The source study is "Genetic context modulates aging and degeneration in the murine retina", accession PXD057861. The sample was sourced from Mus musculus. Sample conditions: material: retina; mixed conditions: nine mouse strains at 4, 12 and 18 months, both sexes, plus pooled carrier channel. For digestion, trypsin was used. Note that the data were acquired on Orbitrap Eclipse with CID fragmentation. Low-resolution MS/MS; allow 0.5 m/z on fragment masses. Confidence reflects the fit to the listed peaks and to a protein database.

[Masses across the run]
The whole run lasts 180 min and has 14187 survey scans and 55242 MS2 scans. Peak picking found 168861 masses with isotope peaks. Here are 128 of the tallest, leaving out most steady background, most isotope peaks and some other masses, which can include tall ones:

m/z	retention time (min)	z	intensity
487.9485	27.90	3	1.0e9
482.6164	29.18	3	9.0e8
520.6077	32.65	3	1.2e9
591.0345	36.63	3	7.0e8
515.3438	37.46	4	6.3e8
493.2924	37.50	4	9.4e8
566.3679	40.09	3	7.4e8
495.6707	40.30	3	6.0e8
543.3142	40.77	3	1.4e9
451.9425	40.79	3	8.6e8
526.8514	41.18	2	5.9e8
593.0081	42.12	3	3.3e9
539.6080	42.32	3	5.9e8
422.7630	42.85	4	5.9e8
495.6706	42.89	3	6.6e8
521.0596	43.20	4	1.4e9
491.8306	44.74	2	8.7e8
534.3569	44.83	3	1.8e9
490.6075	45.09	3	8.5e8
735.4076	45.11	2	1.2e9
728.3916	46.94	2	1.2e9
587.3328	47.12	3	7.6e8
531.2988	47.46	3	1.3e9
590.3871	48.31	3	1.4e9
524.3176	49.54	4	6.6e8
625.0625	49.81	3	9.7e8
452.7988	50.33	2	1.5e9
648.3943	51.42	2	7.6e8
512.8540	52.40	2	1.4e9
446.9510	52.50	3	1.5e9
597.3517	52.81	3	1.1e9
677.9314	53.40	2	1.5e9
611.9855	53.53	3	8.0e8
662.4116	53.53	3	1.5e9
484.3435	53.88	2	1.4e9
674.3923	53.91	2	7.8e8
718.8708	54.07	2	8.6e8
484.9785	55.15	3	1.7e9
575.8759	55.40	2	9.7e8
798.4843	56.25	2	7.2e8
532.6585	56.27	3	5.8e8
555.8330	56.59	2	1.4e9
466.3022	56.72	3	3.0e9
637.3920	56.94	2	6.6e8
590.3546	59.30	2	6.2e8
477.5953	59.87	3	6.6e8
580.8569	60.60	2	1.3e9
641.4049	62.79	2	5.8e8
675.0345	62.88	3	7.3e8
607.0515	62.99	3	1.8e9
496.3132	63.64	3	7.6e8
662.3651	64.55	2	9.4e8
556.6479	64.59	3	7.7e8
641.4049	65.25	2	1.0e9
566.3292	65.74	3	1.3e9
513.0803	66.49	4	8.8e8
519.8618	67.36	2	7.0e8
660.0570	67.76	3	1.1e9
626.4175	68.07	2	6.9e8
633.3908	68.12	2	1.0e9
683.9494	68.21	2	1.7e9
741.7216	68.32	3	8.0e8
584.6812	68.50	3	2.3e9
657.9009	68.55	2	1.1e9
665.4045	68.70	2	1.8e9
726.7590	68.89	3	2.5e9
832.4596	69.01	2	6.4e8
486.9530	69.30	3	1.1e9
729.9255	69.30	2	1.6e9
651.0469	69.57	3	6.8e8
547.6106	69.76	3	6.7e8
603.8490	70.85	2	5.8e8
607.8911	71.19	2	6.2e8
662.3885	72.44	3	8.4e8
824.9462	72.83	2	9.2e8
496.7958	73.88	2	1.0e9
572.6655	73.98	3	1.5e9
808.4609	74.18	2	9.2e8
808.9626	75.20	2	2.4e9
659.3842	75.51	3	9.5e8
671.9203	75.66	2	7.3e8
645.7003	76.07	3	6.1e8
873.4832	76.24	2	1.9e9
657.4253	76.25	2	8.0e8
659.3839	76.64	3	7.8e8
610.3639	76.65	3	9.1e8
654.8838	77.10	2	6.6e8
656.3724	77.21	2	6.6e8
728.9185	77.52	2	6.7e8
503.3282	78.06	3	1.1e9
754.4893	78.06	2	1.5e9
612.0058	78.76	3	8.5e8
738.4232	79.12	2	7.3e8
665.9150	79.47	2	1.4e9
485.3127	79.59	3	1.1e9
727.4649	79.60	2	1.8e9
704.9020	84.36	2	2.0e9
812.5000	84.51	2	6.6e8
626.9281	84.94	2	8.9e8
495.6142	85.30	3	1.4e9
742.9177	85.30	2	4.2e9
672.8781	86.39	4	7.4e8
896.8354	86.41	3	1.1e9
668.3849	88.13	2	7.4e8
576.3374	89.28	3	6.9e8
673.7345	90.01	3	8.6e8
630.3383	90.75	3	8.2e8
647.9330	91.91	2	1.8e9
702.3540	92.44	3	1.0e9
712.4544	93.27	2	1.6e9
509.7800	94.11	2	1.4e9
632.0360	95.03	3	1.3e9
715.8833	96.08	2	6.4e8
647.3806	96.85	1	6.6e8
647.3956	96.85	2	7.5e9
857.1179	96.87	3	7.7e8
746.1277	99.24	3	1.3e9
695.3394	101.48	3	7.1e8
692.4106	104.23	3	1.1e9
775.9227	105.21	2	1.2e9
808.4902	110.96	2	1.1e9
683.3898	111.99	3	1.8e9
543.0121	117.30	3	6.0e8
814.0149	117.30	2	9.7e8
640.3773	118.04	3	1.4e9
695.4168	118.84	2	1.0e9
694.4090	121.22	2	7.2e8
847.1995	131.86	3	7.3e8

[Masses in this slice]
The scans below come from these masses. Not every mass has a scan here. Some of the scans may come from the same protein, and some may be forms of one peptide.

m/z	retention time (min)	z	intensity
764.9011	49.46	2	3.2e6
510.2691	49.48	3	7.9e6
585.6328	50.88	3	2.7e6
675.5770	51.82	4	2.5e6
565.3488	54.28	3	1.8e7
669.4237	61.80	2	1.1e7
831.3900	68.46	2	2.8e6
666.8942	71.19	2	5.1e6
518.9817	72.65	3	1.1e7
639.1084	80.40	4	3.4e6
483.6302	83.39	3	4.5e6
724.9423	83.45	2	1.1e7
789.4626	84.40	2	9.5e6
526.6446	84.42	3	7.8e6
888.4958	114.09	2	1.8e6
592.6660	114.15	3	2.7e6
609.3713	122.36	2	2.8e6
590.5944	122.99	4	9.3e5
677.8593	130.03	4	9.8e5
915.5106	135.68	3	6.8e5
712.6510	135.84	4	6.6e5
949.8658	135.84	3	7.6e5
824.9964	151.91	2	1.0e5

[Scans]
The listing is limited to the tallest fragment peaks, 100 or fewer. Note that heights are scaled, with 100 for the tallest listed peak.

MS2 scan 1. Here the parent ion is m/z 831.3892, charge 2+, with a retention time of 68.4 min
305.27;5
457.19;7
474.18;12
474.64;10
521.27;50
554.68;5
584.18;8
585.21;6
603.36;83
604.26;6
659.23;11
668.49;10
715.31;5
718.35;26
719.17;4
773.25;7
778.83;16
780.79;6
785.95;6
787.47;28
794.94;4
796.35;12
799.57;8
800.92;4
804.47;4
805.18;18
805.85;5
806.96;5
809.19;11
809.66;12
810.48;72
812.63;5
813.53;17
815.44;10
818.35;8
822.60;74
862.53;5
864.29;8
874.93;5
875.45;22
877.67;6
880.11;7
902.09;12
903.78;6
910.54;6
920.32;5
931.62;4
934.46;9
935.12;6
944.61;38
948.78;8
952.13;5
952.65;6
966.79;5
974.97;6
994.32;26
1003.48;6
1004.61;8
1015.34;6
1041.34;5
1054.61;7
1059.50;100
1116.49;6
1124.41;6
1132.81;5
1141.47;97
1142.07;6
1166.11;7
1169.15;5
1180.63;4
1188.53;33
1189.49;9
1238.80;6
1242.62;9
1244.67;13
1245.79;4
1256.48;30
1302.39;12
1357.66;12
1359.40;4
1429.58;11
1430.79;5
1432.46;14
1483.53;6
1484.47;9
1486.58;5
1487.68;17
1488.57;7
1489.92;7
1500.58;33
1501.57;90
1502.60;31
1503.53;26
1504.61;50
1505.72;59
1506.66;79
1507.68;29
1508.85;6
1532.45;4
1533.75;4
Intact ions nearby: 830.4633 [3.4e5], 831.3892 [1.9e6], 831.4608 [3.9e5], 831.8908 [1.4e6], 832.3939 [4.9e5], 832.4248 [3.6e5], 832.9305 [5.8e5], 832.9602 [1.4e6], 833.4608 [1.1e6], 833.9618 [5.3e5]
Rank 1: (tmtpro)-TDFFEDENGQR
Confidence in the match: 99%
Marked peaks: 457.19 -> y4-NH3 | 474.18 -> y4 | 521.27 -> b2 | 603.36 -> y5 | 604.26 -> y5 iso1 | 668.49 -> b3 | 718.35 -> y6 | 719.17 -> y6 iso1 | 787.47 -> a4 | 815.44 -> b4 | 822.60 -> prec-H2O++ | 944.61 -> b5 | 994.32 -> y8 | 1059.50 -> b6 | 1124.41 -> y9-NH3 | 1141.47 -> y9 | 1188.53 -> b7 | 1189.49 -> b7 iso1 | 1256.48 -> y10 | 1487.68 -> b10 | 1488.57 -> b10 iso1

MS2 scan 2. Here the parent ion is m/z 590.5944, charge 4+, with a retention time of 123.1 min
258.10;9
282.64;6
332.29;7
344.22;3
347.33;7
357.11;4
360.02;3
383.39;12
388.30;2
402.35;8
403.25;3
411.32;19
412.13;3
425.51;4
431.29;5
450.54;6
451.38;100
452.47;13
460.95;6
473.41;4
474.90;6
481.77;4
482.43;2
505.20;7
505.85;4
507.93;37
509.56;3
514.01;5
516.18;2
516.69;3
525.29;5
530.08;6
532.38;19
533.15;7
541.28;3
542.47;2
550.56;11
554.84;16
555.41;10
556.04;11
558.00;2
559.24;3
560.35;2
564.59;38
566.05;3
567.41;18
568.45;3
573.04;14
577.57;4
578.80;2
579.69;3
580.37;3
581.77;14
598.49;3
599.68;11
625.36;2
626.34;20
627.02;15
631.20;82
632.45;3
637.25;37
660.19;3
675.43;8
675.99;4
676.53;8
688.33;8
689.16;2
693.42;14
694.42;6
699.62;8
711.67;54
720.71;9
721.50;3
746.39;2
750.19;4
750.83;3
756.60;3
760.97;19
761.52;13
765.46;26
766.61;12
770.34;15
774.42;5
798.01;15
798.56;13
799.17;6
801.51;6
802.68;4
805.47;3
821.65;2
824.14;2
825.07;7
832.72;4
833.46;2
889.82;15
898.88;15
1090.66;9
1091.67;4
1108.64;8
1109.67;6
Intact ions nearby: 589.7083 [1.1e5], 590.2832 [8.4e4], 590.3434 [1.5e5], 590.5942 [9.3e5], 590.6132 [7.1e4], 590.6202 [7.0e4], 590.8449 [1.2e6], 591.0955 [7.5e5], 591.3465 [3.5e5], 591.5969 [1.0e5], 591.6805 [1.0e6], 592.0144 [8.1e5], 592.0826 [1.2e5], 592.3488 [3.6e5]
Rank 1: (tmtpro)-YVPTPFVPYAVQELK(tmtpro)
Confidence in the match: 99%
Marked peaks: 383.39 -> b4++ | 411.32 -> y4++ | 451.38 -> y1 | 452.47 -> y1 iso1 | 554.84 -> b7++ | 564.59 -> y2 | 567.41 -> b2 | 568.45 -> b2 iso1 | 626.34 -> y8++ | 693.42 -> y3 | 694.42 -> y3 iso1 | 711.67 -> b10-H2O++ | 720.71 -> b10++ | 760.97 -> b11-H2O++ | 765.46 -> b4 | 766.61 -> b4 iso1 | 770.34 -> b11++ | 798.01 -> y11++ | 821.65 -> y4 | 898.88 -> b13++ | 1090.66 -> b7-H2O | 1091.67 -> b7-H2O iso1 | 1108.64 -> b7 | 1109.67 -> b7 iso1

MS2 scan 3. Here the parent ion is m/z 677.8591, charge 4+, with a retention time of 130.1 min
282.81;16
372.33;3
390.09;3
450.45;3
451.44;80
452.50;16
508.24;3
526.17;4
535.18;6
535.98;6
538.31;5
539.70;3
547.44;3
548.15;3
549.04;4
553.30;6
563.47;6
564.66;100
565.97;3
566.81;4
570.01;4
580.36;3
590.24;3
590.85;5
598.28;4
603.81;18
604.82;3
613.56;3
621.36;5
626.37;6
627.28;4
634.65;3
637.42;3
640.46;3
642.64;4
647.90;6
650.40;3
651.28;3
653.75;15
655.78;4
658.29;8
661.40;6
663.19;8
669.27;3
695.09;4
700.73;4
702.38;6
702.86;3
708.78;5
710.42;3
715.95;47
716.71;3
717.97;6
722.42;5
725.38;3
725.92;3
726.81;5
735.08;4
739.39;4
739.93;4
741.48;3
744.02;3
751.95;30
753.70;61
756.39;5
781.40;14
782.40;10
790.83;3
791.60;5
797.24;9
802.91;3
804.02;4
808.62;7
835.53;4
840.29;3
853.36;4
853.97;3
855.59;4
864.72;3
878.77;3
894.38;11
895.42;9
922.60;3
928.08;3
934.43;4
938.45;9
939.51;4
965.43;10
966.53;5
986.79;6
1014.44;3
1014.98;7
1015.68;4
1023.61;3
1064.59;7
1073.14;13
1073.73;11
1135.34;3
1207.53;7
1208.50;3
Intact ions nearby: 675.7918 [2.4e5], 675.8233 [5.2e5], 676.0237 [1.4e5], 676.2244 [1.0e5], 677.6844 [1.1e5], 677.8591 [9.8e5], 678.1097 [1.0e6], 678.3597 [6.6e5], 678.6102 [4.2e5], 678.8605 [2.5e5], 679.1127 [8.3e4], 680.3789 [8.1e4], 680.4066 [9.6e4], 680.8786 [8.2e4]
Rank 1: (ac)-MESYDIIANQPVVIDNGSGVIK(tmtpro)
Confidence in the match: 99%
Marked peaks: 282.81 -> y2++ | 390.09 -> b3 | 451.44 -> y1 | 452.50 -> y1 iso1 | 553.30 -> b4 | 564.66 -> y2 | 603.81 -> y9++ | 653.75 -> y10++ | 781.40 -> b6 | 894.38 -> b7 | 965.43 -> b8 | 966.53 -> b8 iso1 | 1073.14 -> b20++ | 1207.53 -> b10 | 1208.50 -> b10 iso1

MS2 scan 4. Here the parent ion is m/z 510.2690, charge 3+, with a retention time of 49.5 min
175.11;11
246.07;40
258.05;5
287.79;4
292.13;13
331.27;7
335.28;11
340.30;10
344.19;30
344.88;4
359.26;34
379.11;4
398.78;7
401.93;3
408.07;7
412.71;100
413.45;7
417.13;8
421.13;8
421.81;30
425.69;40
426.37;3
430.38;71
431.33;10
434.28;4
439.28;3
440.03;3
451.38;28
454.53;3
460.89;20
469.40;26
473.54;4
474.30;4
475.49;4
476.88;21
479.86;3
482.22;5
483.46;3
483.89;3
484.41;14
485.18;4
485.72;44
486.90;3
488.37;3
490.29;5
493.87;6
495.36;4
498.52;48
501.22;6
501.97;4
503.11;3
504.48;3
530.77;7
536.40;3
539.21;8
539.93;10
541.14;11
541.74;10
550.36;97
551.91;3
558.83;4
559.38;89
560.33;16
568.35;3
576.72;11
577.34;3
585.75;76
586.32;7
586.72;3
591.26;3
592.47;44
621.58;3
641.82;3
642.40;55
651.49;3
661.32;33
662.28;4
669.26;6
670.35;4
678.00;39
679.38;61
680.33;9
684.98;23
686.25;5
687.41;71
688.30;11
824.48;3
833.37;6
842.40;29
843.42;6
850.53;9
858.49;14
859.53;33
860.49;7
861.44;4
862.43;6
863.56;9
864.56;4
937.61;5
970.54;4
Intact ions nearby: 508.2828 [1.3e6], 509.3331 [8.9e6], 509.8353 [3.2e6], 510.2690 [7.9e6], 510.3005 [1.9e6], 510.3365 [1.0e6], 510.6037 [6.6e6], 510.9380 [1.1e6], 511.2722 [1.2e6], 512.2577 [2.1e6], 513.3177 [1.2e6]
Rank 1: (tmtpro)-ESASYQEALAR
Confidence in the match: 99%
Marked peaks: 175.11 -> y1 | 246.07 -> y2 | 335.28 -> y6-H2O++ | 340.30 -> b4++ | 344.19 -> y6++ | 359.26 -> y3 | 412.71 -> b5-H2O++ | 421.81 -> b5++ | 425.69 -> y7++ | 430.38 -> y4 | 431.33 -> y4 iso1 | 434.28 -> b1 | 469.40 -> y8++ | 476.88 -> b6-H2O++ | 485.72 -> b6++ | 550.36 -> b7++ | 559.38 -> y5 | 560.33 -> y5 iso1 | 585.75 -> b8++ | 592.47 -> b3 | 642.40 -> b9++ | 678.00 -> b10++ | 679.38 -> b4 | 680.33 -> b4 iso1 | 687.41 -> y6 | 688.30 -> y6 iso1 | 824.48 -> b5-H2O | 842.40 -> b5 | 843.42 -> b5 iso1 | 850.53 -> y7 | 970.54 -> b6

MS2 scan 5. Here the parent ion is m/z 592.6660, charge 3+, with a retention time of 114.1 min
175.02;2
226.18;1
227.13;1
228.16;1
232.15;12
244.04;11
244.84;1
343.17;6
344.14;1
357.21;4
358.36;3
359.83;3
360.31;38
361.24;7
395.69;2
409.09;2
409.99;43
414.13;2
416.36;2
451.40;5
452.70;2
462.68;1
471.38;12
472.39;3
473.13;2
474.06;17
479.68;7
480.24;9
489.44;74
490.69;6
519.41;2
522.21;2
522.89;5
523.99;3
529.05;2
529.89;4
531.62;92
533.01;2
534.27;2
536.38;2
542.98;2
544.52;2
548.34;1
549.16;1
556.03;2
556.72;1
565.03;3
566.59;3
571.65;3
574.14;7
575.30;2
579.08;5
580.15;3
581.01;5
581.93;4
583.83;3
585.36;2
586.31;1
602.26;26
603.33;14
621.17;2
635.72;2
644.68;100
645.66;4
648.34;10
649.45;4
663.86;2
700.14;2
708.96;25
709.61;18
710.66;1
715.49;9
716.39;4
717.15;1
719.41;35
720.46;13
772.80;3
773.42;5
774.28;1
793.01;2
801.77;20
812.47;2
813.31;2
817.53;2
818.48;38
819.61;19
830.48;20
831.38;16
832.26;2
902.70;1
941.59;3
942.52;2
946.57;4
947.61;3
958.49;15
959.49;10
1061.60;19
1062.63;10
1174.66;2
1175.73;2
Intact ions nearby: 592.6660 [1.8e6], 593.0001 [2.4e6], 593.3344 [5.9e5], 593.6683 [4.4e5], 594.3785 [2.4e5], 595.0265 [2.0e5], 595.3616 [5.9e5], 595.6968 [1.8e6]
Rank 1: (tmtpro)-TLEAVQDLLEQGR
Confidence in the match: 99%
Marked peaks: 232.15 -> y2 | 343.17 -> y3-NH3 | 360.31 -> y3 | 361.24 -> y3 iso1 | 409.99 -> b5++ | 474.06 -> b6++ | 480.24 -> y8++ | 489.44 -> y4 | 519.41 -> b2 | 531.62 -> b7++ | 565.03 -> y10++ | 585.36 -> y5-NH3 | 602.26 -> y5 | 644.68 -> b9++ | 648.34 -> b3 | 649.45 -> b3 iso1 | 708.96 -> b10++ | 715.49 -> y6 | 716.39 -> y6 iso1 | 719.41 -> b4 | 720.46 -> b4 iso1 | 801.77 -> b12++ | 812.47 -> y7-H2O | 818.48 -> b5 | 819.61 -> b5 iso1 | 830.48 -> y7 | 946.57 -> b6 | 947.61 -> b6 iso1 | 958.49 -> y8 | 959.49 -> y8 iso1 | 1061.60 -> b7 | 1062.63 -> b7 iso1 | 1174.66 -> b8

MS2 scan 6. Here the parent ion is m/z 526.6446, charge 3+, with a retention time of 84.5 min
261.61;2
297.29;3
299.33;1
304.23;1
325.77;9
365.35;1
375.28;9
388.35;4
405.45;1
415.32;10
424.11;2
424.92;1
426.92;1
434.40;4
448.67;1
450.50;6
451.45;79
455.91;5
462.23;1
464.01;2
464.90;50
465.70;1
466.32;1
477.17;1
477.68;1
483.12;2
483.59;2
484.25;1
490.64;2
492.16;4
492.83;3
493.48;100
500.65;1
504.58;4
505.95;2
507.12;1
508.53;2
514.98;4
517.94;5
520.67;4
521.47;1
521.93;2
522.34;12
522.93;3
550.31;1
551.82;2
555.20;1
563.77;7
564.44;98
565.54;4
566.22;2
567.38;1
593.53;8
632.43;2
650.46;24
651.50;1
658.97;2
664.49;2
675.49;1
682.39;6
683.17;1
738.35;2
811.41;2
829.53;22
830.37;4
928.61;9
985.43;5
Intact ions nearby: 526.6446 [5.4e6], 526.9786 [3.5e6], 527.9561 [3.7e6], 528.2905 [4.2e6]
Rank 1: (tmtpro)-ETFFVGAAK(tmtpro)
Confidence in the match: 99%
Marked peaks: 297.29 -> y3++ | 325.77 -> y4++ | 375.28 -> y5++ | 415.32 -> b4++ | 451.45 -> y1 | 455.91 -> b5-H2O++ | 464.90 -> b5++ | 493.48 -> b6++ | 522.34 -> y2 or y7++ | 564.44 -> b8++ | 593.53 -> y3 | 650.46 -> y4 | 651.50 -> y4 iso1 | 664.49 -> b3-H2O | 682.39 -> b3 | 829.53 -> b4 | 830.37 -> b4 iso1 | 928.61 -> b5 | 985.43 -> b6

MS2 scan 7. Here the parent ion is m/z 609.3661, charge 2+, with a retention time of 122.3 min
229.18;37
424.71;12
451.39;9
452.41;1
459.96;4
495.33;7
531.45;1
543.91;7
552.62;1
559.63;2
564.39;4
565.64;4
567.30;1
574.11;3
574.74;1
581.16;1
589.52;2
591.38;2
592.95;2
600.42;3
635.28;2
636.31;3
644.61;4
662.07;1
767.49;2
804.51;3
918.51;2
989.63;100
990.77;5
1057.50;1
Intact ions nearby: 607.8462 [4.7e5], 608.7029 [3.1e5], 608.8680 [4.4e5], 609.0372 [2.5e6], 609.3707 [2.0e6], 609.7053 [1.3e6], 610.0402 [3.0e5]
Rank 1: (tmtpro)-LLLC(cam)GGAPL
Confidence in the match: 99%
Marked peaks: 229.18 -> y2 | 600.42 -> prec-H2O++ | 644.61 -> b3 | 804.51 -> b4 | 918.51 -> b6 | 989.63 -> b7 | 990.77 -> b7 iso1

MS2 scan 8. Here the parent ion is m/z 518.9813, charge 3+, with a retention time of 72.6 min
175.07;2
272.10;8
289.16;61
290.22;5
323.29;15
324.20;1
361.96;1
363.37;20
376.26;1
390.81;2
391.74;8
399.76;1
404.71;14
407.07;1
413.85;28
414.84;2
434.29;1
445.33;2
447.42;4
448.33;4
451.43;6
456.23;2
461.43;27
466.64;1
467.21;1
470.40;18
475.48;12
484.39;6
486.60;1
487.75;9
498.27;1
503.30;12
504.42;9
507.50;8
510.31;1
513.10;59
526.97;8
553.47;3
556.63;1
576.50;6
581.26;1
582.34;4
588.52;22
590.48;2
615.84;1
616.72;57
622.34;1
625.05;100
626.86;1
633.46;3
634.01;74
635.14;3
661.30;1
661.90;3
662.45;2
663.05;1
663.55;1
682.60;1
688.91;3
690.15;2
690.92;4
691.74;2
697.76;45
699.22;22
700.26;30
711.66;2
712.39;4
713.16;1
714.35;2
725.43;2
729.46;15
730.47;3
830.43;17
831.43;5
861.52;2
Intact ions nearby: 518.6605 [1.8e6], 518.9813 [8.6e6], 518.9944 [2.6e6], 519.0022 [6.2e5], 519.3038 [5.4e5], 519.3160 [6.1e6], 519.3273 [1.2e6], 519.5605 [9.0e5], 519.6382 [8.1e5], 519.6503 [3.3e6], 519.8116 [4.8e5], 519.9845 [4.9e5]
Rank 1: (tmtpro)-GIIHTLIVDNR
Confidence in the match: 99%
Marked peaks: 289.16 -> y2 | 323.29 -> y8+++ | 363.37 -> b4++ | 404.71 -> b5-H2O++ | 413.85 -> b5++ | 447.42 -> a2 | 461.43 -> b6-H2O++ | 470.40 -> b6++ | 475.48 -> b2 or y8-H2O++ | 484.39 -> y8++ | 503.30 -> y4 | 513.10 -> prec-H2O+++ | 526.97 -> b7++ | 576.50 -> b8++ | 588.52 -> b3 | 625.05 -> b9-H2O++ | 634.01 -> b9++ | 690.92 -> b10++ | 725.43 -> b4 | 729.46 -> y6 | 730.47 -> y6 iso1 | 830.43 -> y7 | 831.43 -> y7 iso1

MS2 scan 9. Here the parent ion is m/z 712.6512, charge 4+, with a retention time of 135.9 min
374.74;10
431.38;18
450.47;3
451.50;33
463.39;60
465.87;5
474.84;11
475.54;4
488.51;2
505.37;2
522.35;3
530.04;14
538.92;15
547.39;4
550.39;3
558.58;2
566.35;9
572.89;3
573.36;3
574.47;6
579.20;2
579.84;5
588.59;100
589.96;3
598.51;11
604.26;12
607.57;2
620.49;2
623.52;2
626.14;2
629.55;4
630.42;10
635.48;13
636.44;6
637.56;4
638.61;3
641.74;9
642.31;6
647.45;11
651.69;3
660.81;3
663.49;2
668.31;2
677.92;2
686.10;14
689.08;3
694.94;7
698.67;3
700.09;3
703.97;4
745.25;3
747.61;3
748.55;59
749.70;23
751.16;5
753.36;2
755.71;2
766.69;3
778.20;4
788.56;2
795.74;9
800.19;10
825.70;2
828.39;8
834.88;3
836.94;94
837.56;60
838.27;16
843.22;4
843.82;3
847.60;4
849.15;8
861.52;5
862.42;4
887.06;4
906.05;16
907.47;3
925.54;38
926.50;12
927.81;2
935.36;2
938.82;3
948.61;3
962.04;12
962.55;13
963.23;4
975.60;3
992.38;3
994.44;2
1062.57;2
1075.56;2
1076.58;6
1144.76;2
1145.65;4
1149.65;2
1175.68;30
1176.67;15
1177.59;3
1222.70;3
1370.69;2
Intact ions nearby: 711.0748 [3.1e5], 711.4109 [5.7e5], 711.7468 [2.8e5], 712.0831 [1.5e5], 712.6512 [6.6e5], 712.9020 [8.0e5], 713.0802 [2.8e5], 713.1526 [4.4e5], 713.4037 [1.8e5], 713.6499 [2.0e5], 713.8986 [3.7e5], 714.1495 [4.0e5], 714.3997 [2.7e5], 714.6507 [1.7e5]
Rank 1: (tmtpro)-SINELSQVPPPVMLLPDDFK(tmtpro)
Confidence in the match: 99%
Marked peaks: 431.38 -> b5++ | 451.50 -> y1 | 463.39 -> y5++ | 474.84 -> b6++ | 505.37 -> b2 | 538.92 -> b7++ | 588.59 -> b8++ | 598.51 -> y2 | 748.55 -> b4 | 749.70 -> b4 iso1 | 788.56 -> y11++ | 836.94 -> y12++ | 849.15 -> b13++ | 861.52 -> b5 | 925.54 -> y5 | 926.50 -> y5 iso1 | 948.61 -> b6 | 962.04 -> b15++ | 1076.58 -> b7 | 1175.68 -> b8 | 1176.67 -> b8 iso1

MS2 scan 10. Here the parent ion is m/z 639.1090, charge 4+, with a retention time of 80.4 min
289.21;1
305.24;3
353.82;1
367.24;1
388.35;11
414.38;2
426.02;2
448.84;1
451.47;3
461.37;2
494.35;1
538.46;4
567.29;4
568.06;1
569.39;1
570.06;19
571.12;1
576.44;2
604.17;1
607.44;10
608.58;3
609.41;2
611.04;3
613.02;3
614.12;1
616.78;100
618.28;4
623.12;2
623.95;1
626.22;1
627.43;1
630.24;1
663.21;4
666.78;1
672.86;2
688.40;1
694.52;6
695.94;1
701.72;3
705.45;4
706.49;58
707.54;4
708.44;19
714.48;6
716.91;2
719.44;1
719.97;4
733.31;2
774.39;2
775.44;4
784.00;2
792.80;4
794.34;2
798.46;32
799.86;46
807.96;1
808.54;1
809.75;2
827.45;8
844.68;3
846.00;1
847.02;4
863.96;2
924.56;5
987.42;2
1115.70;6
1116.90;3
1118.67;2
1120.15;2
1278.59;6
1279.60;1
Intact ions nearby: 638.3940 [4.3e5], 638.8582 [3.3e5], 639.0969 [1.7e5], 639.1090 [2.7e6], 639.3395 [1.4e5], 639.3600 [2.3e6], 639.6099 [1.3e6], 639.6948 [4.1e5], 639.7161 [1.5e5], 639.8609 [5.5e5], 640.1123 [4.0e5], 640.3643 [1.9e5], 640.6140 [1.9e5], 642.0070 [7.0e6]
Rank 1: (tmtpro)-FDFLC(cam)QYHK(tmtpro)PASK(tmtpro)
Confidence in the match: 99%
Marked peaks: 305.24 -> y3++ | 451.47 -> y1 | 538.46 -> y2 | 567.29 -> b2 | 570.06 -> y5++ | 616.78 -> b9+++ | 663.21 -> y11+++ | 706.49 -> y4 | 707.54 -> y4 iso1 | 708.44 -> b8++ | 714.48 -> b3 | 719.97 -> y7++ | 827.45 -> b4 | 863.96 -> y9++ | 924.56 -> b9++ | 1115.70 -> b6 | 1116.90 -> b6 iso1 | 1278.59 -> b7 | 1279.60 -> b7 iso1

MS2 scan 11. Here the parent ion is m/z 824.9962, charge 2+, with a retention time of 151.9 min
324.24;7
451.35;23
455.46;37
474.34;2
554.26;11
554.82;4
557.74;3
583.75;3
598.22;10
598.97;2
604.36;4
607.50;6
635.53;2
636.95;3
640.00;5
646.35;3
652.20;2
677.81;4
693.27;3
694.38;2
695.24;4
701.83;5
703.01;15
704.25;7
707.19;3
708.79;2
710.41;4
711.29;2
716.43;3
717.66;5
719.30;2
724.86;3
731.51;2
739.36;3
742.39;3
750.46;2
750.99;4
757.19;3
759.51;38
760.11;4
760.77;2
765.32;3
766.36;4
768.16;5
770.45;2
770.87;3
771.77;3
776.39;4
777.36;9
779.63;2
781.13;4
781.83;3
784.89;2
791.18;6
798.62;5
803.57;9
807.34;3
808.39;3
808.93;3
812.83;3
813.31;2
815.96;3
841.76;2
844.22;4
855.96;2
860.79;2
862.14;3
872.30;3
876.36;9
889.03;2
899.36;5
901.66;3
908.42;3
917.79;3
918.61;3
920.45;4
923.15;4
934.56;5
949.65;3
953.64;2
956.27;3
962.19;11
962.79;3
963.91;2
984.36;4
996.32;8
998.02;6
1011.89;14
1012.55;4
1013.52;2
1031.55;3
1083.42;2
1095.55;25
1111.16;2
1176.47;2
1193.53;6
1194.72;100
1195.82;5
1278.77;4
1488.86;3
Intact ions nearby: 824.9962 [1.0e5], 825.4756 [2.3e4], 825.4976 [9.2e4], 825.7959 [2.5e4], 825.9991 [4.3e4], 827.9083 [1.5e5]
Rank 1: (tmtpro)-AYLDQTVVPILL
Confidence in the match: 50%
Marked peaks: 455.46 -> y4 | 554.26 -> y5 | 739.36 -> a4 | 996.32 -> b6 | 1095.55 -> b7 | 1194.72 -> b8 | 1195.82 -> b8 iso1

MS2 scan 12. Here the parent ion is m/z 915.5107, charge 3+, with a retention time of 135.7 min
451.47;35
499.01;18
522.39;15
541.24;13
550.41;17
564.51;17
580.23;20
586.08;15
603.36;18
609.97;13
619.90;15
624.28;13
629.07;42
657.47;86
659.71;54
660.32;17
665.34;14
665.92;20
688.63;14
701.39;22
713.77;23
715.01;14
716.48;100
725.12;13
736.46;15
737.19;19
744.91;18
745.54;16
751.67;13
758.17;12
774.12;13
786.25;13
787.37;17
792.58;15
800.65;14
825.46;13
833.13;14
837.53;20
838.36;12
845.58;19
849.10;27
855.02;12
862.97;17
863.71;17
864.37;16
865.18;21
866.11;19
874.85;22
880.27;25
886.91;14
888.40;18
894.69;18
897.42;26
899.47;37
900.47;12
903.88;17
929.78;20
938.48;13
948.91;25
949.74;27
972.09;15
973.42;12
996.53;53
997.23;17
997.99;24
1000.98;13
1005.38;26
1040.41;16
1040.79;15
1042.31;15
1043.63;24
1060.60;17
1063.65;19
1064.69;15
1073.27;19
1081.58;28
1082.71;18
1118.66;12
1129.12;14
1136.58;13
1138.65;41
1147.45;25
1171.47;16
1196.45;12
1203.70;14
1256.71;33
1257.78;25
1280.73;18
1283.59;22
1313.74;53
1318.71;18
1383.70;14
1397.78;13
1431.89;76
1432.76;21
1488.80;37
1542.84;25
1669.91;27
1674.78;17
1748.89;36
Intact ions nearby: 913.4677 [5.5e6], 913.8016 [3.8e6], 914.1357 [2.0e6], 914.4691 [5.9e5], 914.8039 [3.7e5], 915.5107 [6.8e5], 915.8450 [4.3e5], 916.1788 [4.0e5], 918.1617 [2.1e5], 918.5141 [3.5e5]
Rank 1: (tmtpro)-ANLPDLDQFLGPYPYATLK(tmtpro)
Confidence in the match: 99%
Marked peaks: 451.47 -> y1 | 499.01 -> y6++ | 564.51 -> y2 | 603.36 -> b3 | 629.07 -> y8++ | 657.47 -> y9++ | 659.71 -> b9++ | 665.34 -> y3 | 716.48 -> b10++ | 736.46 -> y4 | 744.91 -> b11++ | 787.37 -> y11++ or a5 | 899.47 -> y5 | 900.47 -> y5 iso1 | 996.53 -> y6 | 1040.79 -> b16++ | 1043.63 -> b7 | 1138.65 -> b18-H2O++ | 1171.47 -> b8 | 1256.71 -> y8 | 1257.78 -> y8 iso1 | 1313.74 -> y9 | 1318.71 -> b9 | 1431.89 -> b10 | 1432.76 -> b10 iso1 | 1488.80 -> b11 | 1748.89 -> b13

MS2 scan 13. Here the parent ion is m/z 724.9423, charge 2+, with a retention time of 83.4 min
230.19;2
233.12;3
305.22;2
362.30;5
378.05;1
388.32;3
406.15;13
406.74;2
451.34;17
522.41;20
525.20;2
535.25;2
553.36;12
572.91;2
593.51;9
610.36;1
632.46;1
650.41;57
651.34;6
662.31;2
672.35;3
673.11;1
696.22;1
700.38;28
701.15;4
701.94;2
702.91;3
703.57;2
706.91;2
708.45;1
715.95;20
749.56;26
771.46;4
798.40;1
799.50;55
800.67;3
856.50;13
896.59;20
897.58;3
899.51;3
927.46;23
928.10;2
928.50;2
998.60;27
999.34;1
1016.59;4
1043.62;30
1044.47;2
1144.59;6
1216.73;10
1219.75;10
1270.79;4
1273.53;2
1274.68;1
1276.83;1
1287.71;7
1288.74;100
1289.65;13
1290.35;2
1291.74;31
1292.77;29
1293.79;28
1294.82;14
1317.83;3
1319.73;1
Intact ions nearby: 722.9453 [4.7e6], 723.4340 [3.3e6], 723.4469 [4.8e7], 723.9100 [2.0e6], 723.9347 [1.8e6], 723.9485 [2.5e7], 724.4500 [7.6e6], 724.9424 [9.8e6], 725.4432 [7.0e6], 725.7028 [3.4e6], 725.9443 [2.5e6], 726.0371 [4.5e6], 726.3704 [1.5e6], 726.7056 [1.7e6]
Against scan 6, the neutral mass is about 129.04 Da lighter. Recurring here: scan 6's y1, y3 and y4. Moved by the same mass: scan 6's b3 to 553.36 (b2 here), b4 to 700.38 (b3 here), b5 to 799.50 (b4 here), b6 to 856.50 (b5 here).
Rank 1: (tmtpro)-TFFVGAAK(tmtpro)
Confidence in the match: 99%
Marked peaks: 406.15 -> b1 | 451.34 -> y1 | 522.41 -> y2 | 535.25 -> b2-H2O | 553.36 -> b2 | 593.51 -> y3 | 650.41 -> y4 | 651.34 -> y4 iso1 | 672.35 -> a3 | 700.38 -> b3 | 715.95 -> prec-H2O++ | 749.56 -> y5 | 771.46 -> a4 | 799.50 -> b4 | 800.67 -> b4 iso1 | 856.50 -> b5 | 896.59 -> y6 | 897.58 -> y6 iso1 | 899.51 -> a6 | 927.46 -> b6 | 998.60 -> b7 | 1043.62 -> y7 | 1044.47 -> y7 iso1

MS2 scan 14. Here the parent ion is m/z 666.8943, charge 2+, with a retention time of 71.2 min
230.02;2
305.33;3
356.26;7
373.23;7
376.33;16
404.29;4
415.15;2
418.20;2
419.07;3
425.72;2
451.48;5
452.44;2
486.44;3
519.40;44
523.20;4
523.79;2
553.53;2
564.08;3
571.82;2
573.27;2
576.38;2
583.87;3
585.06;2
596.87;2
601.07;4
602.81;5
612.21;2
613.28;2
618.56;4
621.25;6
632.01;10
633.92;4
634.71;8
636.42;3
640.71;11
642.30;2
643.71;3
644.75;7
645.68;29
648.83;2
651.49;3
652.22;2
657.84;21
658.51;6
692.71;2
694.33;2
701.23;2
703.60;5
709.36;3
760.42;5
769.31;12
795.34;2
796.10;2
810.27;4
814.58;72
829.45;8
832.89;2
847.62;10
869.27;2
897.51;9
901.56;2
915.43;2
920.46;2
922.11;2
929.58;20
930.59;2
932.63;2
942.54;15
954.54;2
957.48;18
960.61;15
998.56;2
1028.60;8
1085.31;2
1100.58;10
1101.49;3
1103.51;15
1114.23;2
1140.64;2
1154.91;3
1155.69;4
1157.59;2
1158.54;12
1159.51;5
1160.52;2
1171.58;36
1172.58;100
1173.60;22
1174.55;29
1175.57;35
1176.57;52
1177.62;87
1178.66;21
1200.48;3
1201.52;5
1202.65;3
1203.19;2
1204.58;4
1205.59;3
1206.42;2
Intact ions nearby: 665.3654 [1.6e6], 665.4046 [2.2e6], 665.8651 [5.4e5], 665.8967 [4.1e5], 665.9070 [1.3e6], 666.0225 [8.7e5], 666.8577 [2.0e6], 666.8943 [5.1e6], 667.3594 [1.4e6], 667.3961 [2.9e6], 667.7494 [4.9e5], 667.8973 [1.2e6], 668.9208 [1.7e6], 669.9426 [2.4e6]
Rank 1: (tmtpro)-VDLQSLPTR
Confidence in the match: 99%
Marked peaks: 356.26 -> y3-NH3 | 373.23 -> y3 | 376.33 -> a1 | 404.29 -> b1 | 486.44 -> y4 | 519.40 -> b2 | 657.84 -> prec-H2O++ | 760.42 -> b4 | 814.58 -> y7 | 829.45 -> b5-H2O | 847.62 -> b5 | 929.58 -> y8 | 930.59 -> y8 iso1 | 942.54 -> b6-H2O | 960.61 -> b6 | 1140.64 -> b8-H2O

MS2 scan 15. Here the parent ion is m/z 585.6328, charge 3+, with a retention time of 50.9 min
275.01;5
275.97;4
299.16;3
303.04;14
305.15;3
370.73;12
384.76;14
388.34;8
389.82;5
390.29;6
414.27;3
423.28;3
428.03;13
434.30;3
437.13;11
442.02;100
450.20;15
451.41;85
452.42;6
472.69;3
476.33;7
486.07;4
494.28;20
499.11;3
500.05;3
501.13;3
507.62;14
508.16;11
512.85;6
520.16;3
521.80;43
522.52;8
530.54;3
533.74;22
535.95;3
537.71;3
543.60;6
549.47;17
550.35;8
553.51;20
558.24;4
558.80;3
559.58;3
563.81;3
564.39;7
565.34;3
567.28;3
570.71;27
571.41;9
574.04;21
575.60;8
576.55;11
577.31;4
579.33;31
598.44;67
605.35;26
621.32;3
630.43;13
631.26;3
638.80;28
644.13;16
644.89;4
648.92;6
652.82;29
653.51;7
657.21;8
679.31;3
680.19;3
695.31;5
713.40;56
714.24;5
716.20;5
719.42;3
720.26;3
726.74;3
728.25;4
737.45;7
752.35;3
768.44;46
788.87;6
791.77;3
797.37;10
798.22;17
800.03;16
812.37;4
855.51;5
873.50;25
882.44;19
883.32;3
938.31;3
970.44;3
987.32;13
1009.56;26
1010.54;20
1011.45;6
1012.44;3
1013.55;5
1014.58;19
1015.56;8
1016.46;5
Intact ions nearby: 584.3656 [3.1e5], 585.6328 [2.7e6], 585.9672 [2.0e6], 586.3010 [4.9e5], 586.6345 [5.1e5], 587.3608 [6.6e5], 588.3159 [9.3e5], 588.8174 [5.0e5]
Rank 1: (tmtpro)-HYYNC(cam)DFK(tmtpro)
Confidence in the match: 99%
Marked peaks: 384.76 -> b3++ | 414.27 -> a1 | 437.13 -> y4++ | 442.02 -> b4++ | 451.41 -> y1 | 452.42 -> y1 iso1 | 494.28 -> y5++ | 521.80 -> b5++ | 579.33 -> b6++ | 598.44 -> y2 | 605.35 -> b2 | 652.82 -> b7++ | 657.21 -> y7++ | 713.40 -> y3 | 714.24 -> y3 iso1 | 768.44 -> b3 | 873.50 -> y4 | 882.44 -> b4 | 883.32 -> b4 iso1

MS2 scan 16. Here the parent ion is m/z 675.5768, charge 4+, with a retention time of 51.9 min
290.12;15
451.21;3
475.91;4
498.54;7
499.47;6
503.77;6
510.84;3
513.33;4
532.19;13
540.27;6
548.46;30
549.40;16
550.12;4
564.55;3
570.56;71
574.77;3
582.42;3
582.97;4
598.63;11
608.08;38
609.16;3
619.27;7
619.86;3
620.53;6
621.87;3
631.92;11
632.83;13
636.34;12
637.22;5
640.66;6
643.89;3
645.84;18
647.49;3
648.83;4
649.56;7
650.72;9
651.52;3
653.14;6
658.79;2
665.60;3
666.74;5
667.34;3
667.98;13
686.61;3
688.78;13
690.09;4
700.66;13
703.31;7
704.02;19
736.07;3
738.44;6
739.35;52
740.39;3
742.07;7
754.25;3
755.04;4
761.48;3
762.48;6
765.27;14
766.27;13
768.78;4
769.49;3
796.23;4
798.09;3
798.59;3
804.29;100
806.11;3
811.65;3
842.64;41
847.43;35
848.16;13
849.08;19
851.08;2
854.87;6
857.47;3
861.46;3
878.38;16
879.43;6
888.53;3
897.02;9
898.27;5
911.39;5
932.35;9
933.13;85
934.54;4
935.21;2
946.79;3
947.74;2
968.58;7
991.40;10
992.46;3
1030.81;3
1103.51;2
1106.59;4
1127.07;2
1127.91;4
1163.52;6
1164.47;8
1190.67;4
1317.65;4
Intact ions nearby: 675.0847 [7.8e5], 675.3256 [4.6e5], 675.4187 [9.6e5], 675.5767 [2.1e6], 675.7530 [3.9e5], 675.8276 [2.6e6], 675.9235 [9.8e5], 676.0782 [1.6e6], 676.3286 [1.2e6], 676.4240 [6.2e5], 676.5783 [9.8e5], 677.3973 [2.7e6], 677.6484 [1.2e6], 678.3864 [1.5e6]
Rank 1: (tmtpro)-VNK(tmtpro)EC(cam)C(cam)HGDLLEC(cam)ADDR
Confidence in the match: 99%
Marked peaks: 290.12 -> y2 | 532.19 -> b8+++ | 570.56 -> b9+++ | 582.42 -> y10++ | 608.08 -> b10+++ | 636.34 -> y5 | 637.22 -> y5 iso1 | 645.84 -> b11+++ | 650.72 -> y11++ | 688.78 -> b12+++ | 700.66 -> b6++ | 765.27 -> y6 | 804.29 -> b15+++ | 842.64 -> b16+++ | 878.38 -> y7 | 879.43 -> y7 iso1 | 991.40 -> y8 | 992.46 -> y8 iso1 | 1106.59 -> y9 | 1163.52 -> y10

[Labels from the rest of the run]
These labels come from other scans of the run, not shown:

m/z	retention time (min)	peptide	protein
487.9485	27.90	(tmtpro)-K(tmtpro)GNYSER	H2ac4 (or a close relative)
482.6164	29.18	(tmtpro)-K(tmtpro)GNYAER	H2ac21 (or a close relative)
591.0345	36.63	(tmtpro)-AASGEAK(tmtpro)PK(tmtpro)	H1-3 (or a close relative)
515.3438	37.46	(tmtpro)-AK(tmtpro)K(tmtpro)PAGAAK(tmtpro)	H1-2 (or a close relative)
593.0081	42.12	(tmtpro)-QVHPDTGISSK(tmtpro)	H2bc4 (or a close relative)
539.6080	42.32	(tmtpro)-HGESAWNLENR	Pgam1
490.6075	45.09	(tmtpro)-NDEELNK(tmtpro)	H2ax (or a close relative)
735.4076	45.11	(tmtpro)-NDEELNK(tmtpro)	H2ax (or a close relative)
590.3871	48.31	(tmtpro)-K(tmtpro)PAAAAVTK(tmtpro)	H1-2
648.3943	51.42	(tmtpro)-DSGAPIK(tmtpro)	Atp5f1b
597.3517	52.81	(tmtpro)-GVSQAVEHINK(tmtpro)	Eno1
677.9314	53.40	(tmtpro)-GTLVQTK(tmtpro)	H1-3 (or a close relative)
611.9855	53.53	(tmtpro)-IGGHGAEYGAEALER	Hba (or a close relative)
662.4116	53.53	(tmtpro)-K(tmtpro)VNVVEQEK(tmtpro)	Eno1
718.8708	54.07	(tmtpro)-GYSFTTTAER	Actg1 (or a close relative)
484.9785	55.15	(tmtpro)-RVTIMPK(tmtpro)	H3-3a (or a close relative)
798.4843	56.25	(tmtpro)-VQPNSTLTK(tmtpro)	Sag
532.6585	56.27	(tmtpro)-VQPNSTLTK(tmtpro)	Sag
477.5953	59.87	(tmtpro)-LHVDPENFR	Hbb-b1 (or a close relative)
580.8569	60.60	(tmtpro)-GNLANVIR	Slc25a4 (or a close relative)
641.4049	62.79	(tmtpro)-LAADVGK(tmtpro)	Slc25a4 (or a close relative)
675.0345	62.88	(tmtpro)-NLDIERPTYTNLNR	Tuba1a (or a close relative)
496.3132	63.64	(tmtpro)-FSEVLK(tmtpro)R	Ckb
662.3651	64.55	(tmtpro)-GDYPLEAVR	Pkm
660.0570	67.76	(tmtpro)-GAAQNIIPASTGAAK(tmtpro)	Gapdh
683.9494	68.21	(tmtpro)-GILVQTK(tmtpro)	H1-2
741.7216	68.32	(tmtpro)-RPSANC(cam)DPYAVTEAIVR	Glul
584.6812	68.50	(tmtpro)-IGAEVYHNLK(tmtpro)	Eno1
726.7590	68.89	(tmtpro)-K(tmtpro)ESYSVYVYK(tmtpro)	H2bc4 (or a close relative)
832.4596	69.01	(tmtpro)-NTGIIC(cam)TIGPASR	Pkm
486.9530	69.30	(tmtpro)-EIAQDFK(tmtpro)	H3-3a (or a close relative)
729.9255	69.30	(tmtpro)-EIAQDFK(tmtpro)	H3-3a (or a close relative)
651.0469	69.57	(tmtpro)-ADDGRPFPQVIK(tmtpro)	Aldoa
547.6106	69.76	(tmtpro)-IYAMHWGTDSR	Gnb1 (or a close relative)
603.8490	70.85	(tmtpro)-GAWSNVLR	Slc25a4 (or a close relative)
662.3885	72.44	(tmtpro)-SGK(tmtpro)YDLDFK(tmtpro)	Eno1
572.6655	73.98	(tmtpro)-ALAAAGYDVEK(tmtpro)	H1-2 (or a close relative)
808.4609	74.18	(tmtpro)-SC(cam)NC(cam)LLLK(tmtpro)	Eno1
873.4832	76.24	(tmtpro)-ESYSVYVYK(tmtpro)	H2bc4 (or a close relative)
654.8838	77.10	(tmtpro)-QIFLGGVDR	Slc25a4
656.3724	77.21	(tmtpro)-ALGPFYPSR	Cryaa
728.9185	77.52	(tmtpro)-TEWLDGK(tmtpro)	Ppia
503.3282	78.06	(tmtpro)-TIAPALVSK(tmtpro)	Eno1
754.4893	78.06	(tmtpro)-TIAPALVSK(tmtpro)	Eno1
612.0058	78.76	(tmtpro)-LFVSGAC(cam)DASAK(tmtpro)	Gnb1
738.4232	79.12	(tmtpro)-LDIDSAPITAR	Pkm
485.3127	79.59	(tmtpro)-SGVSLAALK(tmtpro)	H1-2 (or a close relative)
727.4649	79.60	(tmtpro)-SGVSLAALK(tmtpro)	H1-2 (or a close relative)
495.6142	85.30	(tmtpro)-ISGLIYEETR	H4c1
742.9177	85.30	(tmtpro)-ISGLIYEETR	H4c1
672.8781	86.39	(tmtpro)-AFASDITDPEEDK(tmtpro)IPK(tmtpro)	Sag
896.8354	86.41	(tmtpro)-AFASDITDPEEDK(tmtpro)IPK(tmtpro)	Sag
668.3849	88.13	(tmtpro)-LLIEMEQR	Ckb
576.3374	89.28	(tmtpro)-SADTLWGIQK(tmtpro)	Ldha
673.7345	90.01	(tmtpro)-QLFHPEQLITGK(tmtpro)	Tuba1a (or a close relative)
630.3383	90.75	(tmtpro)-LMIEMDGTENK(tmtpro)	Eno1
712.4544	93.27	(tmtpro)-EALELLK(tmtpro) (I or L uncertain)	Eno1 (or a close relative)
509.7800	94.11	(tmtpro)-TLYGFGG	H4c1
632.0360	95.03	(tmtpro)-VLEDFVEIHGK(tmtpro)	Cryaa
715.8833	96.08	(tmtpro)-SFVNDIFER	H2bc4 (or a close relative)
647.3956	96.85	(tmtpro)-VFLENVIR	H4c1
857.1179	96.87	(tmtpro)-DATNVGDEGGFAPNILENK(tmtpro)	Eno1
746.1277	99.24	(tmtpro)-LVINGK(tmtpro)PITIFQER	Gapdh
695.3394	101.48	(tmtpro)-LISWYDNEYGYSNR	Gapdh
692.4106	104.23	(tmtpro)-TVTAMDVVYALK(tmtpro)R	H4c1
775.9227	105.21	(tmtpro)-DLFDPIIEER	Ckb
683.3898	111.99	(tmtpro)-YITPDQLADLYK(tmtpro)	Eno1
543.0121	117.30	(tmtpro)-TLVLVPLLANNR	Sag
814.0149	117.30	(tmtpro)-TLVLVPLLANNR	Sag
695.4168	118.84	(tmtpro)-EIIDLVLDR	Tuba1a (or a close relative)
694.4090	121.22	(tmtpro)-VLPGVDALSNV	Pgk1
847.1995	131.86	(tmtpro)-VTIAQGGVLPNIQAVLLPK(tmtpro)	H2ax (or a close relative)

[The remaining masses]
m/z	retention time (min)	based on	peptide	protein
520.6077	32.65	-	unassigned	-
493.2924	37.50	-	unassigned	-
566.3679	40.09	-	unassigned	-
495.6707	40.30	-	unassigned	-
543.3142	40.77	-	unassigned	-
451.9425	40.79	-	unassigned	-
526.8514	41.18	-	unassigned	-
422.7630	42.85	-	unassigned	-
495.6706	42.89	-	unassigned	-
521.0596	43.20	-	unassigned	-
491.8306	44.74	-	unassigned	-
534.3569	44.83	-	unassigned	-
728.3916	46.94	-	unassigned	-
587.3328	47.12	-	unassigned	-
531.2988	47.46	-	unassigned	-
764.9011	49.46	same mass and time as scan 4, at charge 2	(tmtpro)-ESASYQEALAR	Gfap
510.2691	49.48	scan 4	(tmtpro)-ESASYQEALAR	Gfap
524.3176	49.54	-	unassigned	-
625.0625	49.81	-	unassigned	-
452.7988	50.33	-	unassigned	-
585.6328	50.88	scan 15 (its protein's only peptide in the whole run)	(tmtpro)-HYYNC(cam)DFK(tmtpro)	Cdc16 (rests on one peptide)
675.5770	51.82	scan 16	(tmtpro)-VNK(tmtpro)EC(cam)C(cam)HGDLLEC(cam)ADDR	Alb
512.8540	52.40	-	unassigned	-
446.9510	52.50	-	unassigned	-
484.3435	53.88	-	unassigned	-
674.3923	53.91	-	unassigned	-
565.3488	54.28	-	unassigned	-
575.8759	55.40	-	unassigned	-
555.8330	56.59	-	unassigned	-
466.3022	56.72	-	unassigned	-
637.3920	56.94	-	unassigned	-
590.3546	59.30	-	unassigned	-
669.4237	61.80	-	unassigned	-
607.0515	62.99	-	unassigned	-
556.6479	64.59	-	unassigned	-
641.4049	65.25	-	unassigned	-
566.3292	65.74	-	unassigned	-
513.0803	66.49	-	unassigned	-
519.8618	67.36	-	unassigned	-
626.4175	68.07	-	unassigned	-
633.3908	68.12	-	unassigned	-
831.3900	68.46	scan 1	(tmtpro)-TDFFEDENGQR	Acsl3
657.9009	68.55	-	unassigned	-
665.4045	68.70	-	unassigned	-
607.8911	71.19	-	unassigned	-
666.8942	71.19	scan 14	(tmtpro)-VDLQSLPTR	Dpy30
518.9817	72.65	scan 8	(tmtpro)-GIIHTLIVDNR	Faim
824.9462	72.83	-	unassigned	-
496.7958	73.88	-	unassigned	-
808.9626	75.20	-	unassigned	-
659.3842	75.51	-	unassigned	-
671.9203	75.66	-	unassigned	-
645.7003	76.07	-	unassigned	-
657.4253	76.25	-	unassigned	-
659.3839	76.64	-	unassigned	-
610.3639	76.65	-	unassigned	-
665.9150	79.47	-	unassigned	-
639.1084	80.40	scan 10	(tmtpro)-FDFLC(cam)QYHK(tmtpro)PASK(tmtpro)	Ola1
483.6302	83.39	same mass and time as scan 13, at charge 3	(tmtpro)-TFFVGAAK(tmtpro)	Faim
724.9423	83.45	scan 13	(tmtpro)-TFFVGAAK(tmtpro)	Faim
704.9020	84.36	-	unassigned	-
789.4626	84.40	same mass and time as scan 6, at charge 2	(tmtpro)-ETFFVGAAK(tmtpro)	Faim
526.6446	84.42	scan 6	(tmtpro)-ETFFVGAAK(tmtpro)	Faim
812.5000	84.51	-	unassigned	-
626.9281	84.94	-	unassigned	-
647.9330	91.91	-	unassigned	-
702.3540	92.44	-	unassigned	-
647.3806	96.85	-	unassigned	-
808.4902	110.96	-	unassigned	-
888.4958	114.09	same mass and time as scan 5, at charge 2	(tmtpro)-TLEAVQDLLEQGR	Fasn
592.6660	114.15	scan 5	(tmtpro)-TLEAVQDLLEQGR	Fasn
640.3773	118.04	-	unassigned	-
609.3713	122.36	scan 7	(tmtpro)-LLLC(cam)GGAPL	Acsl3
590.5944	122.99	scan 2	(tmtpro)-YVPTPFVPYAVQELK(tmtpro)	Pgm2l1
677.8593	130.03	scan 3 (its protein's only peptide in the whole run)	(ac)-MESYDIIANQPVVIDNGSGVIK(tmtpro)	Actr1b (rests on one peptide)
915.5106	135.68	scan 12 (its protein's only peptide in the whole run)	(tmtpro)-ANLPDLDQFLGPYPYATLK(tmtpro)	Aar2 (rests on one peptide)
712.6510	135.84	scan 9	(tmtpro)-SINELSQVPPPVMLLPDDFK(tmtpro)	Pip4k2c
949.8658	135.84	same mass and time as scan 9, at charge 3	(tmtpro)-SINELSQVPPPVMLLPDDFK(tmtpro)	Pip4k2c
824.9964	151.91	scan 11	(tmtpro)-AYLDQTVVPILL (uncertain)	Dpy30, if the peptide is right

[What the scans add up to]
- Scans 1 and 7: 2 peptides of Fatty acid CoA ligase Acsl3 (Acsl3, Q9CZW4). These scans cover residues 447-455 and 548-558 of its 720 residues.
- Scans 6, 8 and 13: 3 peptides of Fas apoptotic inhibitory molecule 1 (Faim, Q9WUD8). These scans cover residues 52-60 and 162-172 of its 179 residues.